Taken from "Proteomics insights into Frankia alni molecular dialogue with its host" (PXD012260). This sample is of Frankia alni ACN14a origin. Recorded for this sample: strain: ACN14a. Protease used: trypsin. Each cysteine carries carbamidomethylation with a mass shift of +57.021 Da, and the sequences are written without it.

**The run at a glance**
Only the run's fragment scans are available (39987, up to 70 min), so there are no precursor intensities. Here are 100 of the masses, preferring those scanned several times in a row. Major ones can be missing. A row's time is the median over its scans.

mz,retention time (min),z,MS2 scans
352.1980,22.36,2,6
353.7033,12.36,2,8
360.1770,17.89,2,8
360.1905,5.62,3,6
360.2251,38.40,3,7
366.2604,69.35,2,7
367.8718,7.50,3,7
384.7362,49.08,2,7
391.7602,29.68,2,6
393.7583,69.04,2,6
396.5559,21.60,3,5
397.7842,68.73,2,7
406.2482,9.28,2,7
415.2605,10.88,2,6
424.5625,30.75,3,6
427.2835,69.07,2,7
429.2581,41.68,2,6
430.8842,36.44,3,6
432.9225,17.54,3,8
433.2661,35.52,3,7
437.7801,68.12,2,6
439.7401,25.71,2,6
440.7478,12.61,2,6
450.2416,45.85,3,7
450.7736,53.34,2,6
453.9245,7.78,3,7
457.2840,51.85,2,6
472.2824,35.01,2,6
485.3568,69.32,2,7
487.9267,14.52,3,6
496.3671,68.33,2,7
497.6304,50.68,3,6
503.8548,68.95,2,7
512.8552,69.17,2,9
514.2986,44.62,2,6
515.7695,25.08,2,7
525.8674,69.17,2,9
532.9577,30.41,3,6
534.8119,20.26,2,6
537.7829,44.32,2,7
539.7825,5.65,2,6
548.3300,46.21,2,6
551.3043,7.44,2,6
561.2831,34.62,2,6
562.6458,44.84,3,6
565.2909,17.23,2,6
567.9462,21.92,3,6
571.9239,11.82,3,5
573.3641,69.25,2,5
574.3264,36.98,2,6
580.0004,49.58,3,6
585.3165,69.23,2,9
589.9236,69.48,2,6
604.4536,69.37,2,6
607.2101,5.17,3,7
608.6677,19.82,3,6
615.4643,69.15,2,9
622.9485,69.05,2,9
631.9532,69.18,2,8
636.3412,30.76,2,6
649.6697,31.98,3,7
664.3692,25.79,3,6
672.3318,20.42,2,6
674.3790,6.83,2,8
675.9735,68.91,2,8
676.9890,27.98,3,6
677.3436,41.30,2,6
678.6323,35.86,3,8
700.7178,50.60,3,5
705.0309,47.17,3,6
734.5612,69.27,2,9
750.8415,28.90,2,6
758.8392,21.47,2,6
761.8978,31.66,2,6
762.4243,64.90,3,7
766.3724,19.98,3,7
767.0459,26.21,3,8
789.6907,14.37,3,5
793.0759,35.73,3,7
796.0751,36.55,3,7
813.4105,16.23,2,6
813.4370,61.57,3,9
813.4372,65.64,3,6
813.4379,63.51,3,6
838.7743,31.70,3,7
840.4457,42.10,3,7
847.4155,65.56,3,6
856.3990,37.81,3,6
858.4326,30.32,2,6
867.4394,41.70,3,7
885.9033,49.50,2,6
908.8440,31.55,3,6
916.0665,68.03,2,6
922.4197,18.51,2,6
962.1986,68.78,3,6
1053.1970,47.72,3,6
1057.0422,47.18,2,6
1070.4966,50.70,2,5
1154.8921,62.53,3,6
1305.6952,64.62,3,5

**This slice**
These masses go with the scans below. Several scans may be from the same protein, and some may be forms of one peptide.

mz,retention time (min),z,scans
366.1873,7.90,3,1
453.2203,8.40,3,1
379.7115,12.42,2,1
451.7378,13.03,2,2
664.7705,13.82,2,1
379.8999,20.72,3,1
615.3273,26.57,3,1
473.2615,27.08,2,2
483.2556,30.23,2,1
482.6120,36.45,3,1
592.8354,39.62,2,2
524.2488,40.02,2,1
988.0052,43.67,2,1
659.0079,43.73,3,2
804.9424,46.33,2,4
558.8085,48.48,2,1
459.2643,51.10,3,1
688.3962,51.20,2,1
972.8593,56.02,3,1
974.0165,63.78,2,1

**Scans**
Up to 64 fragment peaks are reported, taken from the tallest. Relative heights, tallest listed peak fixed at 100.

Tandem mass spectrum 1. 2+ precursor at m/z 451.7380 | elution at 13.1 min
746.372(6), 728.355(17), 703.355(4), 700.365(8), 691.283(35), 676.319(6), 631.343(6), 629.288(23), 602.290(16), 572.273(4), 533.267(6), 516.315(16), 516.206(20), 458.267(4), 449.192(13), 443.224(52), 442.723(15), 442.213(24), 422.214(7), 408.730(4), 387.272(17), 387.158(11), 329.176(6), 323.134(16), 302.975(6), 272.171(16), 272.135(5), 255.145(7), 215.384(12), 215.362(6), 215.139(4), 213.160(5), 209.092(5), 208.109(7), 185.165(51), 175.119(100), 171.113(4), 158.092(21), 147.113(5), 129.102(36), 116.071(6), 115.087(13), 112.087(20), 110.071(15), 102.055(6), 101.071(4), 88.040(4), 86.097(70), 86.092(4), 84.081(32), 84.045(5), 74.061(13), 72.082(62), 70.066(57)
Interpreted peaks:
  175.12 y1 +R
  387.27 y3 +LV
  516.32 y4 +E
  631.34 y5 +D
  746.37 y6 +D
  272.14 b2 +RD
  387.16 b3 +D
  516.21 b4 +E
  629.29 b5 +L
  728.36 b6 +V
  158.09 y1-NH3
  700.37 a6
  443.22 parent-NH3^2
  185.17 int(LV-CO)
  213.16 int(LV)
  72.08 imm V
  84.05 imm E-H2O
  86.10 imm L/I
  88.04 imm D
  102.06 imm E
  112.09 imm R-NH3
Rank 1: RDDELVR, probability 90% / RDEDLVR, probability 5%
More than one sequence is compatible with the scan.
From: DivIVA domain-containing protein (FRAAL6097, Q0RCV3)

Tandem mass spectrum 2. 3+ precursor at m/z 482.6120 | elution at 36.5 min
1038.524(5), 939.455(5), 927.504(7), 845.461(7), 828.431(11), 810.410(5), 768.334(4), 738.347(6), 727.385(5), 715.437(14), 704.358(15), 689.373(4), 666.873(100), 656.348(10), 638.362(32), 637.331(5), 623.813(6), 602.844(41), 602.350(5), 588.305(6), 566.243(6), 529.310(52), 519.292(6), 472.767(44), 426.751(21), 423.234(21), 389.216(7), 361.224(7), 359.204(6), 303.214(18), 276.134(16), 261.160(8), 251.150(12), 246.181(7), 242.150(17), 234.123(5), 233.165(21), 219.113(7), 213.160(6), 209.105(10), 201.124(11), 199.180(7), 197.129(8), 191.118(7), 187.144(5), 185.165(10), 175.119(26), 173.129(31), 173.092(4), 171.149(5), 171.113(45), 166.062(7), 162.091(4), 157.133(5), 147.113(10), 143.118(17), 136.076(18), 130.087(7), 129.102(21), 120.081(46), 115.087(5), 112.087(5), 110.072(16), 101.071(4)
Interpreted peaks:
  175.12 y1 +R
  359.20 y3 +PS
  845.46 y8
  423.23 y8^2
  472.77 y9^2 +V
  529.31 y10^2 +L
  602.84 y11^2 +F
  638.36 y12^2 +A
  666.87 y13^2 +G
  171.11 b2 +IG
  242.15 b3 +A
  389.22 b4 +F
  656.35 y6-NH3
  727.39 y7-NH3
  828.43 y8-NH3
  927.50 y9-NH3
  143.12 a2
  361.22 a4
  173.09 int(TA)
  173.13 int(VT-CO)
  185.17 int(LV-CO)
  191.12 int(AF-CO)
  201.12 int(VT)
  213.16 int(LV)
  219.11 int(AF)
  233.17 int(FL-CO)
  261.16 int(FL)
  276.13 int(GAF)
  112.09 imm R-NH3
  120.08 imm F
Rank 1: IGAFLVTAGTRPSR, probability 99%
From: (2,3-dihydroxybenzoyl)adenylate synthase (2, 3-dihydroxybenzoate-AMP ligase Dihydroxybenzoic acid-activating enzyme) (FRAAL4648, Q0RGU6)

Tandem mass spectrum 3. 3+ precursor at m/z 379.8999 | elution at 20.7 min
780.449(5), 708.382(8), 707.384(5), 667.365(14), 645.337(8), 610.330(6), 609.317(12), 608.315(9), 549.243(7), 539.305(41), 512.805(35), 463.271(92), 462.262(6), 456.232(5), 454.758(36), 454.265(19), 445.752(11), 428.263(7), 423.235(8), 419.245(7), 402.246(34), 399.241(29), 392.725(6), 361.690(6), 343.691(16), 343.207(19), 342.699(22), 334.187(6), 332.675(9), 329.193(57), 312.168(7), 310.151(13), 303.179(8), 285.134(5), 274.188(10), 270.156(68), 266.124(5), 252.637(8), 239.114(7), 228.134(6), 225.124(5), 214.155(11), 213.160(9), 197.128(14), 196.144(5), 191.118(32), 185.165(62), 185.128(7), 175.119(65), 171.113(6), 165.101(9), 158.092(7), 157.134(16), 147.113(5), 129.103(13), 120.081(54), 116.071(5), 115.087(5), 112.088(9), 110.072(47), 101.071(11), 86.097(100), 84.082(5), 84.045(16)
Interpreted peaks:
  175.12 y1 +R
  343.21 y3 +PA
  342.70 y7^2
  399.24 y8^2 +L
  463.27 y9^2 +Q
  512.81 y10^2 +V
  213.16 b2 +LV
  158.09 y1-NH3
  667.37 y7-NH3
  334.19 y7-NH3^2
  780.45 y8-NH3
  454.76 y9-NH3^2
  185.17 a2
  171.11 int(LG)
  228.13 int(VQ)
  84.05 imm Q-NH3
  86.10 imm L/I
  101.07 imm Q
  112.09 imm R-NH3
Rank 1: LVQLGGARPAR, probability 99%
From: (2,3-dihydroxybenzoyl)adenylate synthase (2, 3-dihydroxybenzoate-AMP ligase Dihydroxybenzoic acid-activating enzyme) (FRAAL4648, Q0RGU6)
Further peaks fit a co-eluting peptide: THAIGQVVPGR, 3+, precursor 378.88. Ions: b2 239.11, b3 310.15, y3 329.19, b4 423.24, y4 428.26, b6 608.32, b7 707.38

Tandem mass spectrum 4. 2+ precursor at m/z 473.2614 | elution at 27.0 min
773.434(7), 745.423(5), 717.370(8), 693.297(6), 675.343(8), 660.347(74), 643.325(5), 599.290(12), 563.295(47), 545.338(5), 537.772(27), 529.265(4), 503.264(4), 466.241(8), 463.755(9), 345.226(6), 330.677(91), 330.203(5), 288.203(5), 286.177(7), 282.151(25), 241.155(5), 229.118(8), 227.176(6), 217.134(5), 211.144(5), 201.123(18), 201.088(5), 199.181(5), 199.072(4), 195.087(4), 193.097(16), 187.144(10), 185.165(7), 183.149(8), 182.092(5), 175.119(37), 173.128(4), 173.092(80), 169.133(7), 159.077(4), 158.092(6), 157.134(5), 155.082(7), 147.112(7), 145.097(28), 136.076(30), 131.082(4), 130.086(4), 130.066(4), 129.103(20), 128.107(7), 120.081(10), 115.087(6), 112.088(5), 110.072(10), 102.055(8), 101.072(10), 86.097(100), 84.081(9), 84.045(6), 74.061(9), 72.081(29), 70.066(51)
Interpreted peaks:
  175.12 y1 +R
  466.24 y4 +AGY
  563.30 y5 +P
  282.15 y5^2
  660.35 y6 +P
  330.68 y6^2
  773.43 y7 +L
  173.09 b2 +TA
  286.18 b3 +L
  158.09 y1-NH3
  643.33 y6-NH3
  155.08 b2-H2O
  74.06 a1
  145.10 a2
  183.15 int(LP-CO)
  211.14 int(LP)
  70.07 imm P
  86.10 imm L/I
  112.09 imm R-NH3
  136.08 imm Y
Rank 1: TALPPAGYR, probability 99%
From: Uncharacterized protein (FRAAL6191, Q0RCL0)

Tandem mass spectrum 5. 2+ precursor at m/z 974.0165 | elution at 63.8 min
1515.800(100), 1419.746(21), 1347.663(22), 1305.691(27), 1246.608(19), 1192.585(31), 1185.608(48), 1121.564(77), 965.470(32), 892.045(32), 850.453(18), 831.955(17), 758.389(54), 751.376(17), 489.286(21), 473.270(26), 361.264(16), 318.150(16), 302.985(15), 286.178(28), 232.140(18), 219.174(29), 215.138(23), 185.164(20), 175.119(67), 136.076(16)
Interpreted peaks: nothing assigned
Rank 1: unknown

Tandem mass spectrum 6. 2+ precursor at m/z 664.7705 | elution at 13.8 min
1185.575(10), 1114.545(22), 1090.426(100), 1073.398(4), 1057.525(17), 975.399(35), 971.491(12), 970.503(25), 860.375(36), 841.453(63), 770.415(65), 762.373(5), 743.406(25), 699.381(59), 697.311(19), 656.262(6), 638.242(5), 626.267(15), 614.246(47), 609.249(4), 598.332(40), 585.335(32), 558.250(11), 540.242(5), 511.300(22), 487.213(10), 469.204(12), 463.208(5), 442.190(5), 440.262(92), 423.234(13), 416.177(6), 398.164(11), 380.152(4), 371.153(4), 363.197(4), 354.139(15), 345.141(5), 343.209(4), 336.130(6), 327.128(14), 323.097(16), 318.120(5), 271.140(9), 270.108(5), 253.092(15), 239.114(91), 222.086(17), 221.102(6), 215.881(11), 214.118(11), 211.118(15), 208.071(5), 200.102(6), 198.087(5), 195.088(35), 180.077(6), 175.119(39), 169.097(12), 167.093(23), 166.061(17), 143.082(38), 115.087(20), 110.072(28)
Interpreted peaks:
  175.12 y1 +R
  463.21 y3 +QC
  626.27 y4 +Y
  697.31 y5 +A
  860.38 y6 +Y
  975.40 y7 +D
  1090.43 y8 +D
  614.25 y9^2 +H
  239.11 b2 +TH
  354.14 b3 +D
  318.12 y2-NH3
  609.25 y4-NH3
  1073.40 y8-NH3
  221.10 b2-H2O
  336.13 b3-H2O
  211.12 a2
  656.26 parent-NH3^2
  110.07 imm H
Rank 1: THDDYAYQCR, probability 99%
From: (2,3-dihydroxybenzoyl)adenylate synthase (2, 3-dihydroxybenzoate-AMP ligase Dihydroxybenzoic acid-activating enzyme) (FRAAL4648, Q0RGU6)
Further peaks fit a co-eluting peptide: AAAGSEAATSAPPAR, 2+, precursor 664.33. Ions: b2 143.08, b3 214.12, b4 271.14, y3 343.21, y4 440.26, b6 487.21, y5 511.30, b7 558.25, y6 598.33, y7 699.38, y8 770.42, y9 841.45, y11 1057.53, y12 1114.55

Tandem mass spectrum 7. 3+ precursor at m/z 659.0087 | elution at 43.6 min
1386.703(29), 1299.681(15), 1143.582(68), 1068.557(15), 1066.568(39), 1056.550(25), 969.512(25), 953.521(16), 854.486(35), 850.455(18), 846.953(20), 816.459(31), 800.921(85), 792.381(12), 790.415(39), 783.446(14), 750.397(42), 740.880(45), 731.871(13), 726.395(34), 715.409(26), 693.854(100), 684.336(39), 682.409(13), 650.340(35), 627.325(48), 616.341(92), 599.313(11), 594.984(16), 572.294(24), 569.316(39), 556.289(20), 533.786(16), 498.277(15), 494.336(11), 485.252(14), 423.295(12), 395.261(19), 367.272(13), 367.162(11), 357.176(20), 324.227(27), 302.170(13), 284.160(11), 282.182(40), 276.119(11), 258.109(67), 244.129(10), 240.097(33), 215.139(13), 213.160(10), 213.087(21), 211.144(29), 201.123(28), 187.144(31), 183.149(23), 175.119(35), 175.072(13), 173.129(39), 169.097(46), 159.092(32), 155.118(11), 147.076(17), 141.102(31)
Interpreted peaks:
  175.12 y1 +R
  485.25 y3 +FY
  556.29 y4 +A
  627.33 y5 +A
  726.40 y6 +V
  854.49 y7 +K
  969.51 y8 +D
  1056.55 y9 +S
  1143.58 y10 +S
  572.29 y10^2
  1299.68 y12 +GV
  650.34 y12^2
  1386.70 y13 +S
  693.85 y13^2
  750.40 y14^2 +L
  800.92 y15^2 +T
  850.46 y16^2 +V
  175.07 b2 +SS
  276.12 b3 +T
  258.11 b3-H2O
  357.18 b4-H2O
  147.08 a2
  173.13 int(TV-CO)
  187.14 int(TL-CO)
  201.12 int(TV)
  215.14 int(TL)
  244.13 int(DK)
  284.16 int(TVT-H2O)
  302.17 int(TVT)
Rank 1: SSTVTLSGVSSDKVAAFYR, probability 99%
From: Uncharacterized protein (FRAAL6191, Q0RCL0)

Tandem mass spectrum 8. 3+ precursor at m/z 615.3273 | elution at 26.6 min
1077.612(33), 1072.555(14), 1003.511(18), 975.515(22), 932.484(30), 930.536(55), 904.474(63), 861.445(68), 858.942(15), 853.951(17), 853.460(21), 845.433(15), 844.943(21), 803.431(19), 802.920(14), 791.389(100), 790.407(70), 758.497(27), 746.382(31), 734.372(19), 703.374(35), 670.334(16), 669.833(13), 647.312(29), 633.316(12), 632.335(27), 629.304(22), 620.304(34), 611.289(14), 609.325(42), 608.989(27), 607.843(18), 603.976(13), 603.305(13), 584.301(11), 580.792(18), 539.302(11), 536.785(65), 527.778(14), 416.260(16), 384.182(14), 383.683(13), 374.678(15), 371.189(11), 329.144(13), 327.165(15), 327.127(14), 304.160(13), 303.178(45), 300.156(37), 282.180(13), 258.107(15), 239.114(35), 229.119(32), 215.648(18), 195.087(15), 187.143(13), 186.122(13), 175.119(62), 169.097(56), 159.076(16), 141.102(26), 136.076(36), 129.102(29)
Interpreted peaks:
  175.12 y1 +R
  758.50 y6
  930.54 y8 +GD
  1077.61 y9 +F
  539.30 y9^2
  607.84 y10^2 +H
  746.38 y12^2 +YN
  802.92 y13^2 +I
  853.46 y14^2 +T
  239.11 b2 +HT
  629.30 b5 +IYN
  383.68 b6^2 +H
  844.94 y14-NH3^2
  611.29 b5-H2O
  374.68 b6-H2O^2
  608.99 parent-H2O^3
  609.33 parent-NH3^3
  136.08 imm Y
  384.18 b6^2 M+1
Rank 1: HTIYNHFGDKQTLLR at M+1, probability 99%
From: TetR family transcriptional regulator (FRAAL3943, Q0RIS9)

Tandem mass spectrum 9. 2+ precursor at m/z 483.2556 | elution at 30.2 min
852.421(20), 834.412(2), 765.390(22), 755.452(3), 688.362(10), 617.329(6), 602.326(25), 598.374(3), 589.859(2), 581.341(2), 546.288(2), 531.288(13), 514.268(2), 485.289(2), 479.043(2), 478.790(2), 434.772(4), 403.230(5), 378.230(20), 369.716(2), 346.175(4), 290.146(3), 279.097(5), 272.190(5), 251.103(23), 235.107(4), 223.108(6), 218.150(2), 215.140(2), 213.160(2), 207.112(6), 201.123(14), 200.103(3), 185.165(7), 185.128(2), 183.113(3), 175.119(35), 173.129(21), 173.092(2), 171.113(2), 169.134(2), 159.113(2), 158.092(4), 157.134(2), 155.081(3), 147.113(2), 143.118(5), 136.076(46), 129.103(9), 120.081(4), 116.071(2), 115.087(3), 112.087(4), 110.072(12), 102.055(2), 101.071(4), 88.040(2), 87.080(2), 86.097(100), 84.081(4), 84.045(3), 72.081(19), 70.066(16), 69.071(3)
Interpreted peaks:
  175.12 y1 +R
  290.15 y2 +D
  403.23 y3 +L
  531.29 y4 +Q
  602.33 y5 +A
  765.39 y6 +Y
  852.42 y7 +S
  201.12 b2 +IS
  158.09 y1-NH3
  834.41 y7-H2O
  183.11 b2-H2O
  346.18 b3-H2O
  173.13 a2
  200.10 int(AQ)
  207.11 int(YA-CO)
  223.11 int(SY-CO)
  235.11 int(YA)
  251.10 int(SY)
  84.05 imm Q-NH3
  86.10 imm L/I
  88.04 imm D
  101.07 imm Q
  112.09 imm R-NH3
  136.08 imm Y
Rank 1: ISYAQLDR, probability 99%
From: (2,3-dihydroxybenzoyl)adenylate synthase (2, 3-dihydroxybenzoate-AMP ligase Dihydroxybenzoic acid-activating enzyme) (FRAAL4648, Q0RGU6)

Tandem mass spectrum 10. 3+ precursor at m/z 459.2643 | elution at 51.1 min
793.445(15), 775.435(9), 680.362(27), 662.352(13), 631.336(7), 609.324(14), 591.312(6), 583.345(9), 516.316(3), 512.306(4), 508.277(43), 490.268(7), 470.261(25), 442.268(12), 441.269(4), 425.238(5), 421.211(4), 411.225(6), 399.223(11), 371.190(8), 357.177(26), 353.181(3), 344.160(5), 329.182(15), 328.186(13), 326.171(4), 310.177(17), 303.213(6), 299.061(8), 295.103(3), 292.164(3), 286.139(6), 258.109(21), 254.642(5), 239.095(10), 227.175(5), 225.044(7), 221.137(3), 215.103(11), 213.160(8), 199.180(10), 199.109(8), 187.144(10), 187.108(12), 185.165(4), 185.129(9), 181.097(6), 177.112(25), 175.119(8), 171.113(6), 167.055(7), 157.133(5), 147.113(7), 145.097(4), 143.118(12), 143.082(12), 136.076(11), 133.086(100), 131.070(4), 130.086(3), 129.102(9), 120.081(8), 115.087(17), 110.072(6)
Interpreted peaks:
  147.11 y1 +K
  310.18 y2 +Y
  411.23 y3 +T
  508.28 y4 +P
  254.64 y4^2
  609.32 y5 +T
  680.36 y6 +A
  793.45 y7 +I
  143.08 b2 +AA
  258.11 b3 +D
  357.18 b4 +V
  470.26 b5 +L
  583.35 b6 +I
  129.10 y1-H2O
  130.09 y1-NH3
  292.16 y2-H2O
  490.27 y4-H2O
  591.31 y5-H2O
  662.35 y6-H2O
  775.44 y7-H2O
  115.09 a2
  329.18 a4
  442.27 a5
  157.13 int(IA-CO)
  171.11 int(TP-CO)
  181.10 int(TP-H2O)
  185.13 int(IA)
  185.17 int(VL-CO)
  187.11 int(DV-CO)
  199.11 int(TP)
  199.18 int(LI-CO)
  213.16 int(VL)
  215.10 int(DV)
  227.18 int(LI)
  286.14 int(ADV)
  328.19 int(DVL)
  371.19 int(ATPT)
  399.22 int(ADVL)
  441.27 int(DVLI)
  136.08 imm Y
Rank 1: AADVLIIATPTYK, probability 99%
From: FMN reductase (Sulfate starvation-induced protein 4) (SSI4) (FRAAL0777, Q0RSL3)

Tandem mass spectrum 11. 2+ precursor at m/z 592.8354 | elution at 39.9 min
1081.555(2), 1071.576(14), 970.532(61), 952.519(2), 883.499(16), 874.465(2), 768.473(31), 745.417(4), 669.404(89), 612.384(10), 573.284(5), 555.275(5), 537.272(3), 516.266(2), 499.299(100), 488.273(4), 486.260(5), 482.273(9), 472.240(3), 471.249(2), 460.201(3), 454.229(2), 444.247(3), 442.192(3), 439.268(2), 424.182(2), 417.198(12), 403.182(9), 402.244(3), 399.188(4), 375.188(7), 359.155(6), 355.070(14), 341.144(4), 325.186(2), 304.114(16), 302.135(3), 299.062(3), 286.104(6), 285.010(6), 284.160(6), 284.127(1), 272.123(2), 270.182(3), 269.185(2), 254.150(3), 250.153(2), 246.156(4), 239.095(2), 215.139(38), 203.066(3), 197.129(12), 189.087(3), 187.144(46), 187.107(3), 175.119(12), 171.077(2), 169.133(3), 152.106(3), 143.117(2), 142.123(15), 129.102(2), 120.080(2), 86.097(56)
Interpreted peaks:
  175.12 y1 +R
  246.16 y2 +A
  402.24 y4 +GV
  499.30 y5 +P
  612.38 y6 +I
  669.40 y7 +G
  768.47 y8 +V
  883.50 y9 +D
  970.53 y10 +S
  1071.58 y11 +T
  215.14 b2 +IT
  417.20 b4 +SD
  516.27 b5 +V
  573.28 b6 +G
  482.27 y5-NH3
  952.52 y10-H2O
  197.13 b2-H2O
  284.16 b3-H2O
  399.19 b4-H2O
  555.28 b6-H2O
  187.14 a2
  488.27 a5
  171.08 int(TS-H2O)
  189.09 int(TS)
  203.07 int(SD)
  254.15 int(PGV)
  270.18 int(VGI)
  272.12 int(DVG)
  286.10 int(TSD-H2O)
  302.14 int(SDV)
  304.11 int(TSD)
  325.19 int(GIPG)
  359.16 int(SDVG)
  403.18 int(TSDV)
  86.10 imm L/I
Rank 1: ITSDVGIPGVAR, probability 99%
From: Uncharacterized protein (FRAAL6191, Q0RCL0)

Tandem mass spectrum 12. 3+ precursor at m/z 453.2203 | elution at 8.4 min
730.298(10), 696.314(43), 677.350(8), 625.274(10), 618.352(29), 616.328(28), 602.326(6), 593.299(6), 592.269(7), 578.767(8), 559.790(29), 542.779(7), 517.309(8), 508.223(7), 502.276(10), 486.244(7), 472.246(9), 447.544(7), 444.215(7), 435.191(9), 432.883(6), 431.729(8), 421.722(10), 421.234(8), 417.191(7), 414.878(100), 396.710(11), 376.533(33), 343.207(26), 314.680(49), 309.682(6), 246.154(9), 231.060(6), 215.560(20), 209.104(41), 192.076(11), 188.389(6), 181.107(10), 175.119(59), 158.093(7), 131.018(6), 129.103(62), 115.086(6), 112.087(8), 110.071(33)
Interpreted peaks:
  175.12 y1 +R
  246.15 y2 +A
  343.21 y3 +P
  472.25 y4 +E
  314.68 y5^2 +R
  421.72 y7^2 +VD
  486.24 y8^2 +E
  376.53 y9^3 +R
  414.88 y10^3 +D
  231.06 b2 +DD
  730.30 b6
  508.22 b8^2 +RE
  592.27 b10^2 +PA
  158.09 y1-NH3
  435.19 b7-NH3^2
  447.54 parent-NH3^3
  112.09 imm R-NH3
Rank 1: DDREVDREPAR, probability 99%
From: (2,3-dihydroxybenzoyl)adenylate synthase (2, 3-dihydroxybenzoate-AMP ligase Dihydroxybenzoic acid-activating enzyme) (FRAAL4648, Q0RGU6)

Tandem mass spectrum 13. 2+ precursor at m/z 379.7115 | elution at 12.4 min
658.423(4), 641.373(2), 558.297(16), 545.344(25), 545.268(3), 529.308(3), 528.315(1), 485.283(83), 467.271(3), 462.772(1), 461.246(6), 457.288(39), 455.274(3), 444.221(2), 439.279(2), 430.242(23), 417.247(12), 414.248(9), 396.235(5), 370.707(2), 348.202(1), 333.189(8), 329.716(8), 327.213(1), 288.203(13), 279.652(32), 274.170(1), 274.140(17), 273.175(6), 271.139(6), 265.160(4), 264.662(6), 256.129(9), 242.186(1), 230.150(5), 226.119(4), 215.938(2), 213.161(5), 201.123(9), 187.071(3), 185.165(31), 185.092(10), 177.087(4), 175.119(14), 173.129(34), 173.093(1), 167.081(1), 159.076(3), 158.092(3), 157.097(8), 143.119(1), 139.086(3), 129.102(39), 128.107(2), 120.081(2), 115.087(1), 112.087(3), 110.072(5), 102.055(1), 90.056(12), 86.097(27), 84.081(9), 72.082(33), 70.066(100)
Interpreted peaks:
  90.06 y1 +A
  177.09 y2 +S
  274.14 y3 +P
  327.21 b3 +RAV
  414.25 b4 +S
  485.28 b5 +A
  159.08 y2-H2O
  256.13 y3-H2O
  396.24 b4-H2O
  467.27 b5-H2O
  457.29 a5
  370.71 parent-H2O^2
  70.07 imm P
  72.08 imm V
  112.09 imm R-NH3
Rank 1: RAVSAPSA, probability 99%
From: FMN reductase (Sulfate starvation-induced protein 4) (SSI4) (FRAAL0777, Q0RSL3)

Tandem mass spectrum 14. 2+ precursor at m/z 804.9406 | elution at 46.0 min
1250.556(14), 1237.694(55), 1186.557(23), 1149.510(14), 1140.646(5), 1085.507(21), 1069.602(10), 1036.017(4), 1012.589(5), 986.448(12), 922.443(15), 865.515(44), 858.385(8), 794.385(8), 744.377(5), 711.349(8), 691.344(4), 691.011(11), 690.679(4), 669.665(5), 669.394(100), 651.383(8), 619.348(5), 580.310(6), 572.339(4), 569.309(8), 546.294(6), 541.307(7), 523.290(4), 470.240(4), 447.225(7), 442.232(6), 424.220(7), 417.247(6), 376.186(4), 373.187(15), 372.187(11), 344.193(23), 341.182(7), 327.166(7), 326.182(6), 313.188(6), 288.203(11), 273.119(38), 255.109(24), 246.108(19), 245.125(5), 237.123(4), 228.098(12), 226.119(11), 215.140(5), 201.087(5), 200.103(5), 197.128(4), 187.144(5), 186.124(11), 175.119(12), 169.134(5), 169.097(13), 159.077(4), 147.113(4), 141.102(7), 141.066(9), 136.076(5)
Interpreted peaks:
  147.11 y1 +K
  572.34 y6
  669.39 y7 +P
  865.52 y9 +PV
  1012.59 y10 +F
  1069.60 y11 +G
  1140.65 y12 +A
  1237.69 y13 +P
  619.35 y13^2
  159.08 b2 +GT
  273.12 b3 +N
  372.19 b4 +V
  651.38 y7-H2O
  141.07 b2-H2O
  255.11 b3-H2O
  245.13 a3
  344.19 a4
  141.10 int(PA-CO)
  169.10 int(PA)
  169.13 int(VP-CO)
  197.13 int(VP)
  226.12 int(PAG)
  327.17 int(PGAT)
  373.19 int(PAGF)
  424.22 int(PPGAT)
  470.24 int(PAGFP)
  523.29 int(PPGATV)
  569.31 int(PAGFPV)
Rank 1: GTNVPAGFPVPPGATVK, probability 99%
From: Uncharacterized protein (FRAAL6191, Q0RCL0)
Further peaks fit a co-eluting peptide: SGTLTYQM[+15.9949]MYELR, 2+, precursor 804.87. Ions: y1 175.12, b3 246.11, y2 288.20, y3 417.25, y4 580.31, y5 711.35, y6 858.39, y7 986.45, y8 1149.51, y9 1250.56

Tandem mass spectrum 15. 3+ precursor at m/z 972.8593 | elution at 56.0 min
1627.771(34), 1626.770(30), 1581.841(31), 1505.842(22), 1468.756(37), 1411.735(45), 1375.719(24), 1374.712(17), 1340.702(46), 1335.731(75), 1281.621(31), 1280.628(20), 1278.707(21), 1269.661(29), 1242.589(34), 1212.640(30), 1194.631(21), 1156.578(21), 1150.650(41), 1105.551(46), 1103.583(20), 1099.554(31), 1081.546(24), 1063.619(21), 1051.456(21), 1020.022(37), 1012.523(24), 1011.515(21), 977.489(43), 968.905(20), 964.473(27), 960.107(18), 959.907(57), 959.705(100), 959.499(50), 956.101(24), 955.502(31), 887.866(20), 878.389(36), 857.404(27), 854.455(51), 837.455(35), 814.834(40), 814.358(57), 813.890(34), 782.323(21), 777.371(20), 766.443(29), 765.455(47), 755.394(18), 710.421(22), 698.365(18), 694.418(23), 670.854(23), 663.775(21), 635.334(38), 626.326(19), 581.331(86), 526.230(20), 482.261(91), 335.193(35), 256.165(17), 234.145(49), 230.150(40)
Interpreted peaks:
  234.15 y2 +KS
  335.19 y3 +T
  482.26 y4 +F
  581.33 y5 +V
  694.42 y6 +I
  765.46 y7 +A
  1063.62 y10 +NAI
  1150.65 y11 +S
  1278.71 y12 +Q
  1335.73 y13 +G
  1505.84 y15 +GL
  256.17 b3 +ALA
  698.37 b7
  854.46 b9 +GV
  955.50 b10 +T
  1012.52 b11 +G
  1099.55 b12 +S
  1212.64 b13 +L
  1269.66 b14 +G
  635.33 b14^2
  1340.70 b15 +A
  670.85 b15^2
  1411.74 b16 +A
  1468.76 b17 +G
  1581.84 b18 +L
  1020.02 b23^2
  1081.55 b12-H2O
  1194.63 b13-H2O
  626.33 b14-H2O^2
  1011.52 b23-NH3^2
  230.15 int(TK)
Rank 1: ALAFTGHGVTGSLGAAGLGQSNAIAIVFTKS, probability 99%
From: Uncharacterized protein (FRAAL6191, Q0RCL0)

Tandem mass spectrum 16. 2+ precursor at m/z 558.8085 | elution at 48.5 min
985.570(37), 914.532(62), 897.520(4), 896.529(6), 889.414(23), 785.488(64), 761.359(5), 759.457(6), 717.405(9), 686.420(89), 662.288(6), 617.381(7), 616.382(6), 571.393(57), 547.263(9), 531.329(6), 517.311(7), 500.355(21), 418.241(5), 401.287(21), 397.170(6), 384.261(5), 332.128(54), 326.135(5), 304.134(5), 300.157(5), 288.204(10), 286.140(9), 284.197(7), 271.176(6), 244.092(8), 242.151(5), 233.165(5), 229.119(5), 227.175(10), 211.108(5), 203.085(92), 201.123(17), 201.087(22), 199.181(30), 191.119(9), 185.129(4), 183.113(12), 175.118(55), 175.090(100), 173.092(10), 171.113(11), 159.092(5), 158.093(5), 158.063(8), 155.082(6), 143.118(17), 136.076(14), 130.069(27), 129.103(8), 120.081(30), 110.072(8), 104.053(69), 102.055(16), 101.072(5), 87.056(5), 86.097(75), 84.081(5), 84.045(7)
Interpreted peaks:
  175.12 y1 +R
  288.20 y2 +L
  401.29 y3 +L
  500.36 y4 +V
  571.39 y5 +A
  686.42 y6 +D
  785.49 y7 +V
  914.53 y8 +E
  985.57 y9 +A
  203.09 b2 +MA
  332.13 b3 +E
  158.09 y1-NH3
  271.18 y2-NH3
  384.26 y3-NH3
  175.09 a2
  304.13 a3
  143.12 int(AV-CO)
  171.11 int(AV)
  173.09 int(AE-CO)
  199.18 int(LL-CO)
  201.09 int(AE)
  201.12 int(EV-CO)
  211.11 int(EV-H2O)
  227.18 int(LL)
  229.12 int(EV)
  284.20 int(AVL)
  286.14 int(VDA)
  300.16 int(AEV)
  84.05 imm E-H2O
  86.10 imm L/I
  102.06 imm E
  104.05 imm M
Rank 1: MAEVDAVLLR, probability 99%
From: DivIVA domain-containing protein (FRAAL6097, Q0RCV3)

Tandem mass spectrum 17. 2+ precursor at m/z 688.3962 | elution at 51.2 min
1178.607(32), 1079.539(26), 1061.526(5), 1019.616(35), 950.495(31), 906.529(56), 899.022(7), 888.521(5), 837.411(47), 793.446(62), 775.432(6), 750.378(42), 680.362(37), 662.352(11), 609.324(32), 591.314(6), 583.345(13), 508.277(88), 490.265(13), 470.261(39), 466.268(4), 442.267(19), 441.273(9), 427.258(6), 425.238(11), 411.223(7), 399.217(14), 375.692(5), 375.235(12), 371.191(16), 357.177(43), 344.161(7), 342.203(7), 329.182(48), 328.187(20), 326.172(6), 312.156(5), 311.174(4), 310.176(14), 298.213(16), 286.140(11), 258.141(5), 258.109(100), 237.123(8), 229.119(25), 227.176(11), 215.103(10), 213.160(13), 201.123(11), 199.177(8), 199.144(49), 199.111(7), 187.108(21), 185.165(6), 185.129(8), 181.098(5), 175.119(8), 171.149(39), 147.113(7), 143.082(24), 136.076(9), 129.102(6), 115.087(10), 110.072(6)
Same neutral mass as scan 10, at another charge and at about the same time. The peaks in common include scan 10's b6, y1, y2, y3, y4, y5, y6 and y7.
Interpreted peaks:
  147.11 y1 +K
  310.18 y2 +Y
  411.22 y3 +T
  508.28 y4 +P
  609.32 y5 +T
  680.36 y6 +A
  793.45 y7 +I
  906.53 y8 +I
  1019.62 y9 +L
  143.08 b2 +AA
  258.11 b3 +D
  357.18 b4 +V
  470.26 b5 +L
  583.35 b6 +I
  129.10 y1-H2O
  490.27 y4-H2O
  591.31 y5-H2O
  662.35 y6-H2O
  775.43 y7-H2O
  888.52 y8-H2O
  115.09 a2
  329.18 a4
  442.27 a5
  185.13 int(IA)
  185.17 int(VL-CO)
  187.11 int(DV-CO)
  213.16 int(VL)
  215.10 int(DV)
  227.18 int(LI)
  286.14 int(ADV)
  298.21 int(IIA)
  328.19 int(DVL)
  371.19 int(ATPT)
  441.27 int(DVLI)
  136.08 imm Y
Rank 1: AADVLIIATPTYK, probability 99%
From: FMN reductase (Sulfate starvation-induced protein 4) (SSI4) (FRAAL0777, Q0RSL3)

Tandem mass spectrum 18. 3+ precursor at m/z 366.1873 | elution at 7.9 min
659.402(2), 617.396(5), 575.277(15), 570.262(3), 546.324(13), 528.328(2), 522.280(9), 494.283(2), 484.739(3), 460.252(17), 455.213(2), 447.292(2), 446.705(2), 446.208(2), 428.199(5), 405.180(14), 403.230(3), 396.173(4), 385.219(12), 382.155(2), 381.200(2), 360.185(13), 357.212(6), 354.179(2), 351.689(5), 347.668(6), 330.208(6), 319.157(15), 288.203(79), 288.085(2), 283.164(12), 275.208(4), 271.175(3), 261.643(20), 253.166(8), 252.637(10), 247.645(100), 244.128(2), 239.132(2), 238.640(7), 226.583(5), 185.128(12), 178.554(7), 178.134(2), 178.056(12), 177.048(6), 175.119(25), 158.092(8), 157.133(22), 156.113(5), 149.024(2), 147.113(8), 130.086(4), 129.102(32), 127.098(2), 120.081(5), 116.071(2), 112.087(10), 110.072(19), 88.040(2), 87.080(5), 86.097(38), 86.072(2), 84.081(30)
Interpreted peaks:
  175.12 y1 +R
  288.20 y2 +L
  403.23 y3 +D
  460.25 y4 +G
  575.28 y5 +D
  385.22 b3 +LRD
  522.28 b4 +H
  261.64 b4^2
  319.16 b5^2 +D
  347.67 b6^2 +G
  405.18 b7^2 +D
  158.09 y1-NH3
  271.18 y2-NH3
  253.17 b2-NH3
  252.64 b4-H2O^2
  396.17 b7-H2O^2
  494.28 a4
  360.19 parent-H2O^3
  288.09 int(DGD)
  86.10 imm L/I
  88.04 imm D
  110.07 imm H
  112.09 imm R-NH3
Rank 1: LRDHDGDLR, probability 99%
From: TetR family transcriptional regulator (FRAAL3943, Q0RIS9)

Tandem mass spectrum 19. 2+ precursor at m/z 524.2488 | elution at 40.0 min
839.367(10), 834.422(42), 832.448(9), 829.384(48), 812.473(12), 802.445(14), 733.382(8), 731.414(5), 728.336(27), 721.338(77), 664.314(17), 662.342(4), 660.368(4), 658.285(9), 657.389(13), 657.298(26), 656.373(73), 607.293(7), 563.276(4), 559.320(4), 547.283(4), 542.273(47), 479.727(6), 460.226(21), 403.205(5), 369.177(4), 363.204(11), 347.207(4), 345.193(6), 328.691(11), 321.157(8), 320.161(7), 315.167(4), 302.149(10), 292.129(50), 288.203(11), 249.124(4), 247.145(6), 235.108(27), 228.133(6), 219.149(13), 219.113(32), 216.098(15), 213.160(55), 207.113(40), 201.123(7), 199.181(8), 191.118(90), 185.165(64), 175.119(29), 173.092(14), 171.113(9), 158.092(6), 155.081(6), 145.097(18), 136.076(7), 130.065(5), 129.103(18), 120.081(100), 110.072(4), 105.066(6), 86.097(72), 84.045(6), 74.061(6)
Interpreted peaks:
  175.12 y1 +R
  542.27 y4 +GFY
  657.30 y5 +D
  728.34 y6 +A
  829.38 y7 +T
  219.11 b2 +AF
  320.16 b3 +T
  158.09 y1-NH3
  321.16 y2-NH3
  479.73 y8-H2O^2
  302.15 b3-H2O
  191.12 a2
  74.06 imm T
  120.08 imm F
  136.08 imm Y
Rank 1: AFTADGFYR, probability 99%
From: (2,3-dihydroxybenzoyl)adenylate synthase (2, 3-dihydroxybenzoate-AMP ligase Dihydroxybenzoic acid-activating enzyme) (FRAAL4648, Q0RGU6)

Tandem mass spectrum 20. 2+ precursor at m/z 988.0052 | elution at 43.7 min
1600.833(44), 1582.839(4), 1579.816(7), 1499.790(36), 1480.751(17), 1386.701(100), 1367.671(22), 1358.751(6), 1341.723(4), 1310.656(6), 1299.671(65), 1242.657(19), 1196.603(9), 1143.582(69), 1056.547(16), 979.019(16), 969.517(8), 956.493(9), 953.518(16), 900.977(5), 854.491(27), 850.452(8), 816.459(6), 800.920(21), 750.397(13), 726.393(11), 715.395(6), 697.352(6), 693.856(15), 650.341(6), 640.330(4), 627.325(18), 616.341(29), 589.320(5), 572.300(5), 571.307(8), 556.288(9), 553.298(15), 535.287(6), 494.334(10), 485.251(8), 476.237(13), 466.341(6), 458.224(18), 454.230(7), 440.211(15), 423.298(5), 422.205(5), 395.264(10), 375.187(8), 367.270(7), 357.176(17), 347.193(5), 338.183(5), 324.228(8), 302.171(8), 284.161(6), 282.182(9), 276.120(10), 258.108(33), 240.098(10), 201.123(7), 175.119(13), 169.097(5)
Same neutral mass as scan 7, in a different charge state and at about the same time. Shared peaks include scan 7's y10^2, y12, y12^2, y13, y13^2, y14^2, y15^2 and y16^2.
Interpreted peaks:
  175.12 y1 +R
  338.18 y2 +Y
  485.25 y3 +F
  556.29 y4 +A
  627.33 y5 +A
  726.39 y6 +V
  854.49 y7 +K
  969.52 y8 +D
  1056.55 y9 +S
  1143.58 y10 +S
  572.30 y10^2
  1242.66 y11 +V
  1299.67 y12 +G
  650.34 y12^2
  1386.70 y13 +S
  693.86 y13^2
  1499.79 y14 +L
  750.40 y14^2
  1600.83 y15 +T
  800.92 y15^2
  850.45 y16^2 +V
  900.98 y17^2 +T
  276.12 b3 +SST
  375.19 b4 +V
  476.24 b5 +T
  589.32 b6 +L
  258.11 b3-H2O
  357.18 b4-H2O
  458.22 b5-H2O
  571.31 b6-H2O
  347.19 a4
  201.12 int(TV)
  284.16 int(TVT-H2O)
  302.17 int(TVT)
Rank 1: SSTVTLSGVSSDKVAAFYR, probability 90%
From: Uncharacterized protein (FRAAL6191, Q0RCL0)

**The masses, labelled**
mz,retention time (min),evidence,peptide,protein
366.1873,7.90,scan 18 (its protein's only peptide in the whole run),LRDHDGDLR,TetR family transcriptional regulator (Q0RIS9) (rests on one peptide)
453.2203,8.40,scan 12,DDREVDREPAR,"(2,3-dihydroxybenzoyl)adenylate synthase (2, 3-dihydroxybenzoate-AMP ligase Dihydroxybenzoic acid-activating enzyme) (Q0RGU6)"
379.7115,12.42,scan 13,RAVSAPSA,FMN reductase (Sulfate starvation-induced protein 4) (SSI4) (Q0RSL3)
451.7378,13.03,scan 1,RDDELVR,DivIVA domain-containing protein (Q0RCV3)
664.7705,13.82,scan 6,THDDYAYQCR,"(2,3-dihydroxybenzoyl)adenylate synthase (2, 3-dihydroxybenzoate-AMP ligase Dihydroxybenzoic acid-activating enzyme) (Q0RGU6)"
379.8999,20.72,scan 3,LVQLGGARPAR,"(2,3-dihydroxybenzoyl)adenylate synthase (2, 3-dihydroxybenzoate-AMP ligase Dihydroxybenzoic acid-activating enzyme) (Q0RGU6)"
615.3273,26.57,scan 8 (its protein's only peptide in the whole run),HTIYNHFGDKQTLLR at M+1,TetR family transcriptional regulator (Q0RIS9) (rests on one peptide)
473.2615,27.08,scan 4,TALPPAGYR,Uncharacterized protein (Q0RCL0)
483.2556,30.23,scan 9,ISYAQLDR,"(2,3-dihydroxybenzoyl)adenylate synthase (2, 3-dihydroxybenzoate-AMP ligase Dihydroxybenzoic acid-activating enzyme) (Q0RGU6)"
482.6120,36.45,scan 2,IGAFLVTAGTRPSR,"(2,3-dihydroxybenzoyl)adenylate synthase (2, 3-dihydroxybenzoate-AMP ligase Dihydroxybenzoic acid-activating enzyme) (Q0RGU6)"
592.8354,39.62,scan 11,ITSDVGIPGVAR,Uncharacterized protein (Q0RCL0)
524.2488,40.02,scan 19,AFTADGFYR,"(2,3-dihydroxybenzoyl)adenylate synthase (2, 3-dihydroxybenzoate-AMP ligase Dihydroxybenzoic acid-activating enzyme) (Q0RGU6)"
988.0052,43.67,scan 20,SSTVTLSGVSSDKVAAFYR,Uncharacterized protein (Q0RCL0)
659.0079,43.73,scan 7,SSTVTLSGVSSDKVAAFYR,Uncharacterized protein (Q0RCL0)
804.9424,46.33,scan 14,GTNVPAGFPVPPGATVK,Uncharacterized protein (Q0RCL0)
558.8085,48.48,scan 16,MAEVDAVLLR,DivIVA domain-containing protein (Q0RCV3)
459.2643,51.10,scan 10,AADVLIIATPTYK,FMN reductase (Sulfate starvation-induced protein 4) (SSI4) (Q0RSL3)
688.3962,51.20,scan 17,AADVLIIATPTYK,FMN reductase (Sulfate starvation-induced protein 4) (SSI4) (Q0RSL3)
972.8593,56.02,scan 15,ALAFTGHGVTGSLGAAGLGQSNAIAIVFTKS,Uncharacterized protein (Q0RCL0)
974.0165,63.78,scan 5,unknown,-

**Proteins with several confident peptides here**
- Scans 1 and 16: 2 peptides of DivIVA domain-containing protein (FRAAL6097, Q0RCV3). These scans cover residues 63-72 and 87-93 of its 119 residues.
- Scans 2, 3, 6, 9, 12 and 19: 6 peptides of (2,3-dihydroxybenzoyl)adenylate synthase (2, 3-dihydroxybenzoate-AMP ligase Dihydroxybenzoic acid-activating enzyme) (FRAAL4648, Q0RGU6). These scans cover residues 51-58, 204-213, 303-313, 403-411, 473-486 and 563-573 of its 577 residues.
- Scans 4, 7, 11, 14, 15 and 20: 5 peptides of Uncharacterized protein (FRAAL6191, Q0RCL0). These scans cover residues 104-120 and 128-198 of its 198 residues.
- Scans 8 and 18: 2 peptides of TetR family transcriptional regulator (FRAAL3943, Q0RIS9). These scans cover residues 70-84 and 105-113 of its 246 residues.
- Scans 10, 13 and 17: 2 peptides of FMN reductase (Sulfate starvation-induced protein 4) (SSI4) (FRAAL0777, Q0RSL3). These scans cover residues 47-59 and 151-158 of its 158 residues.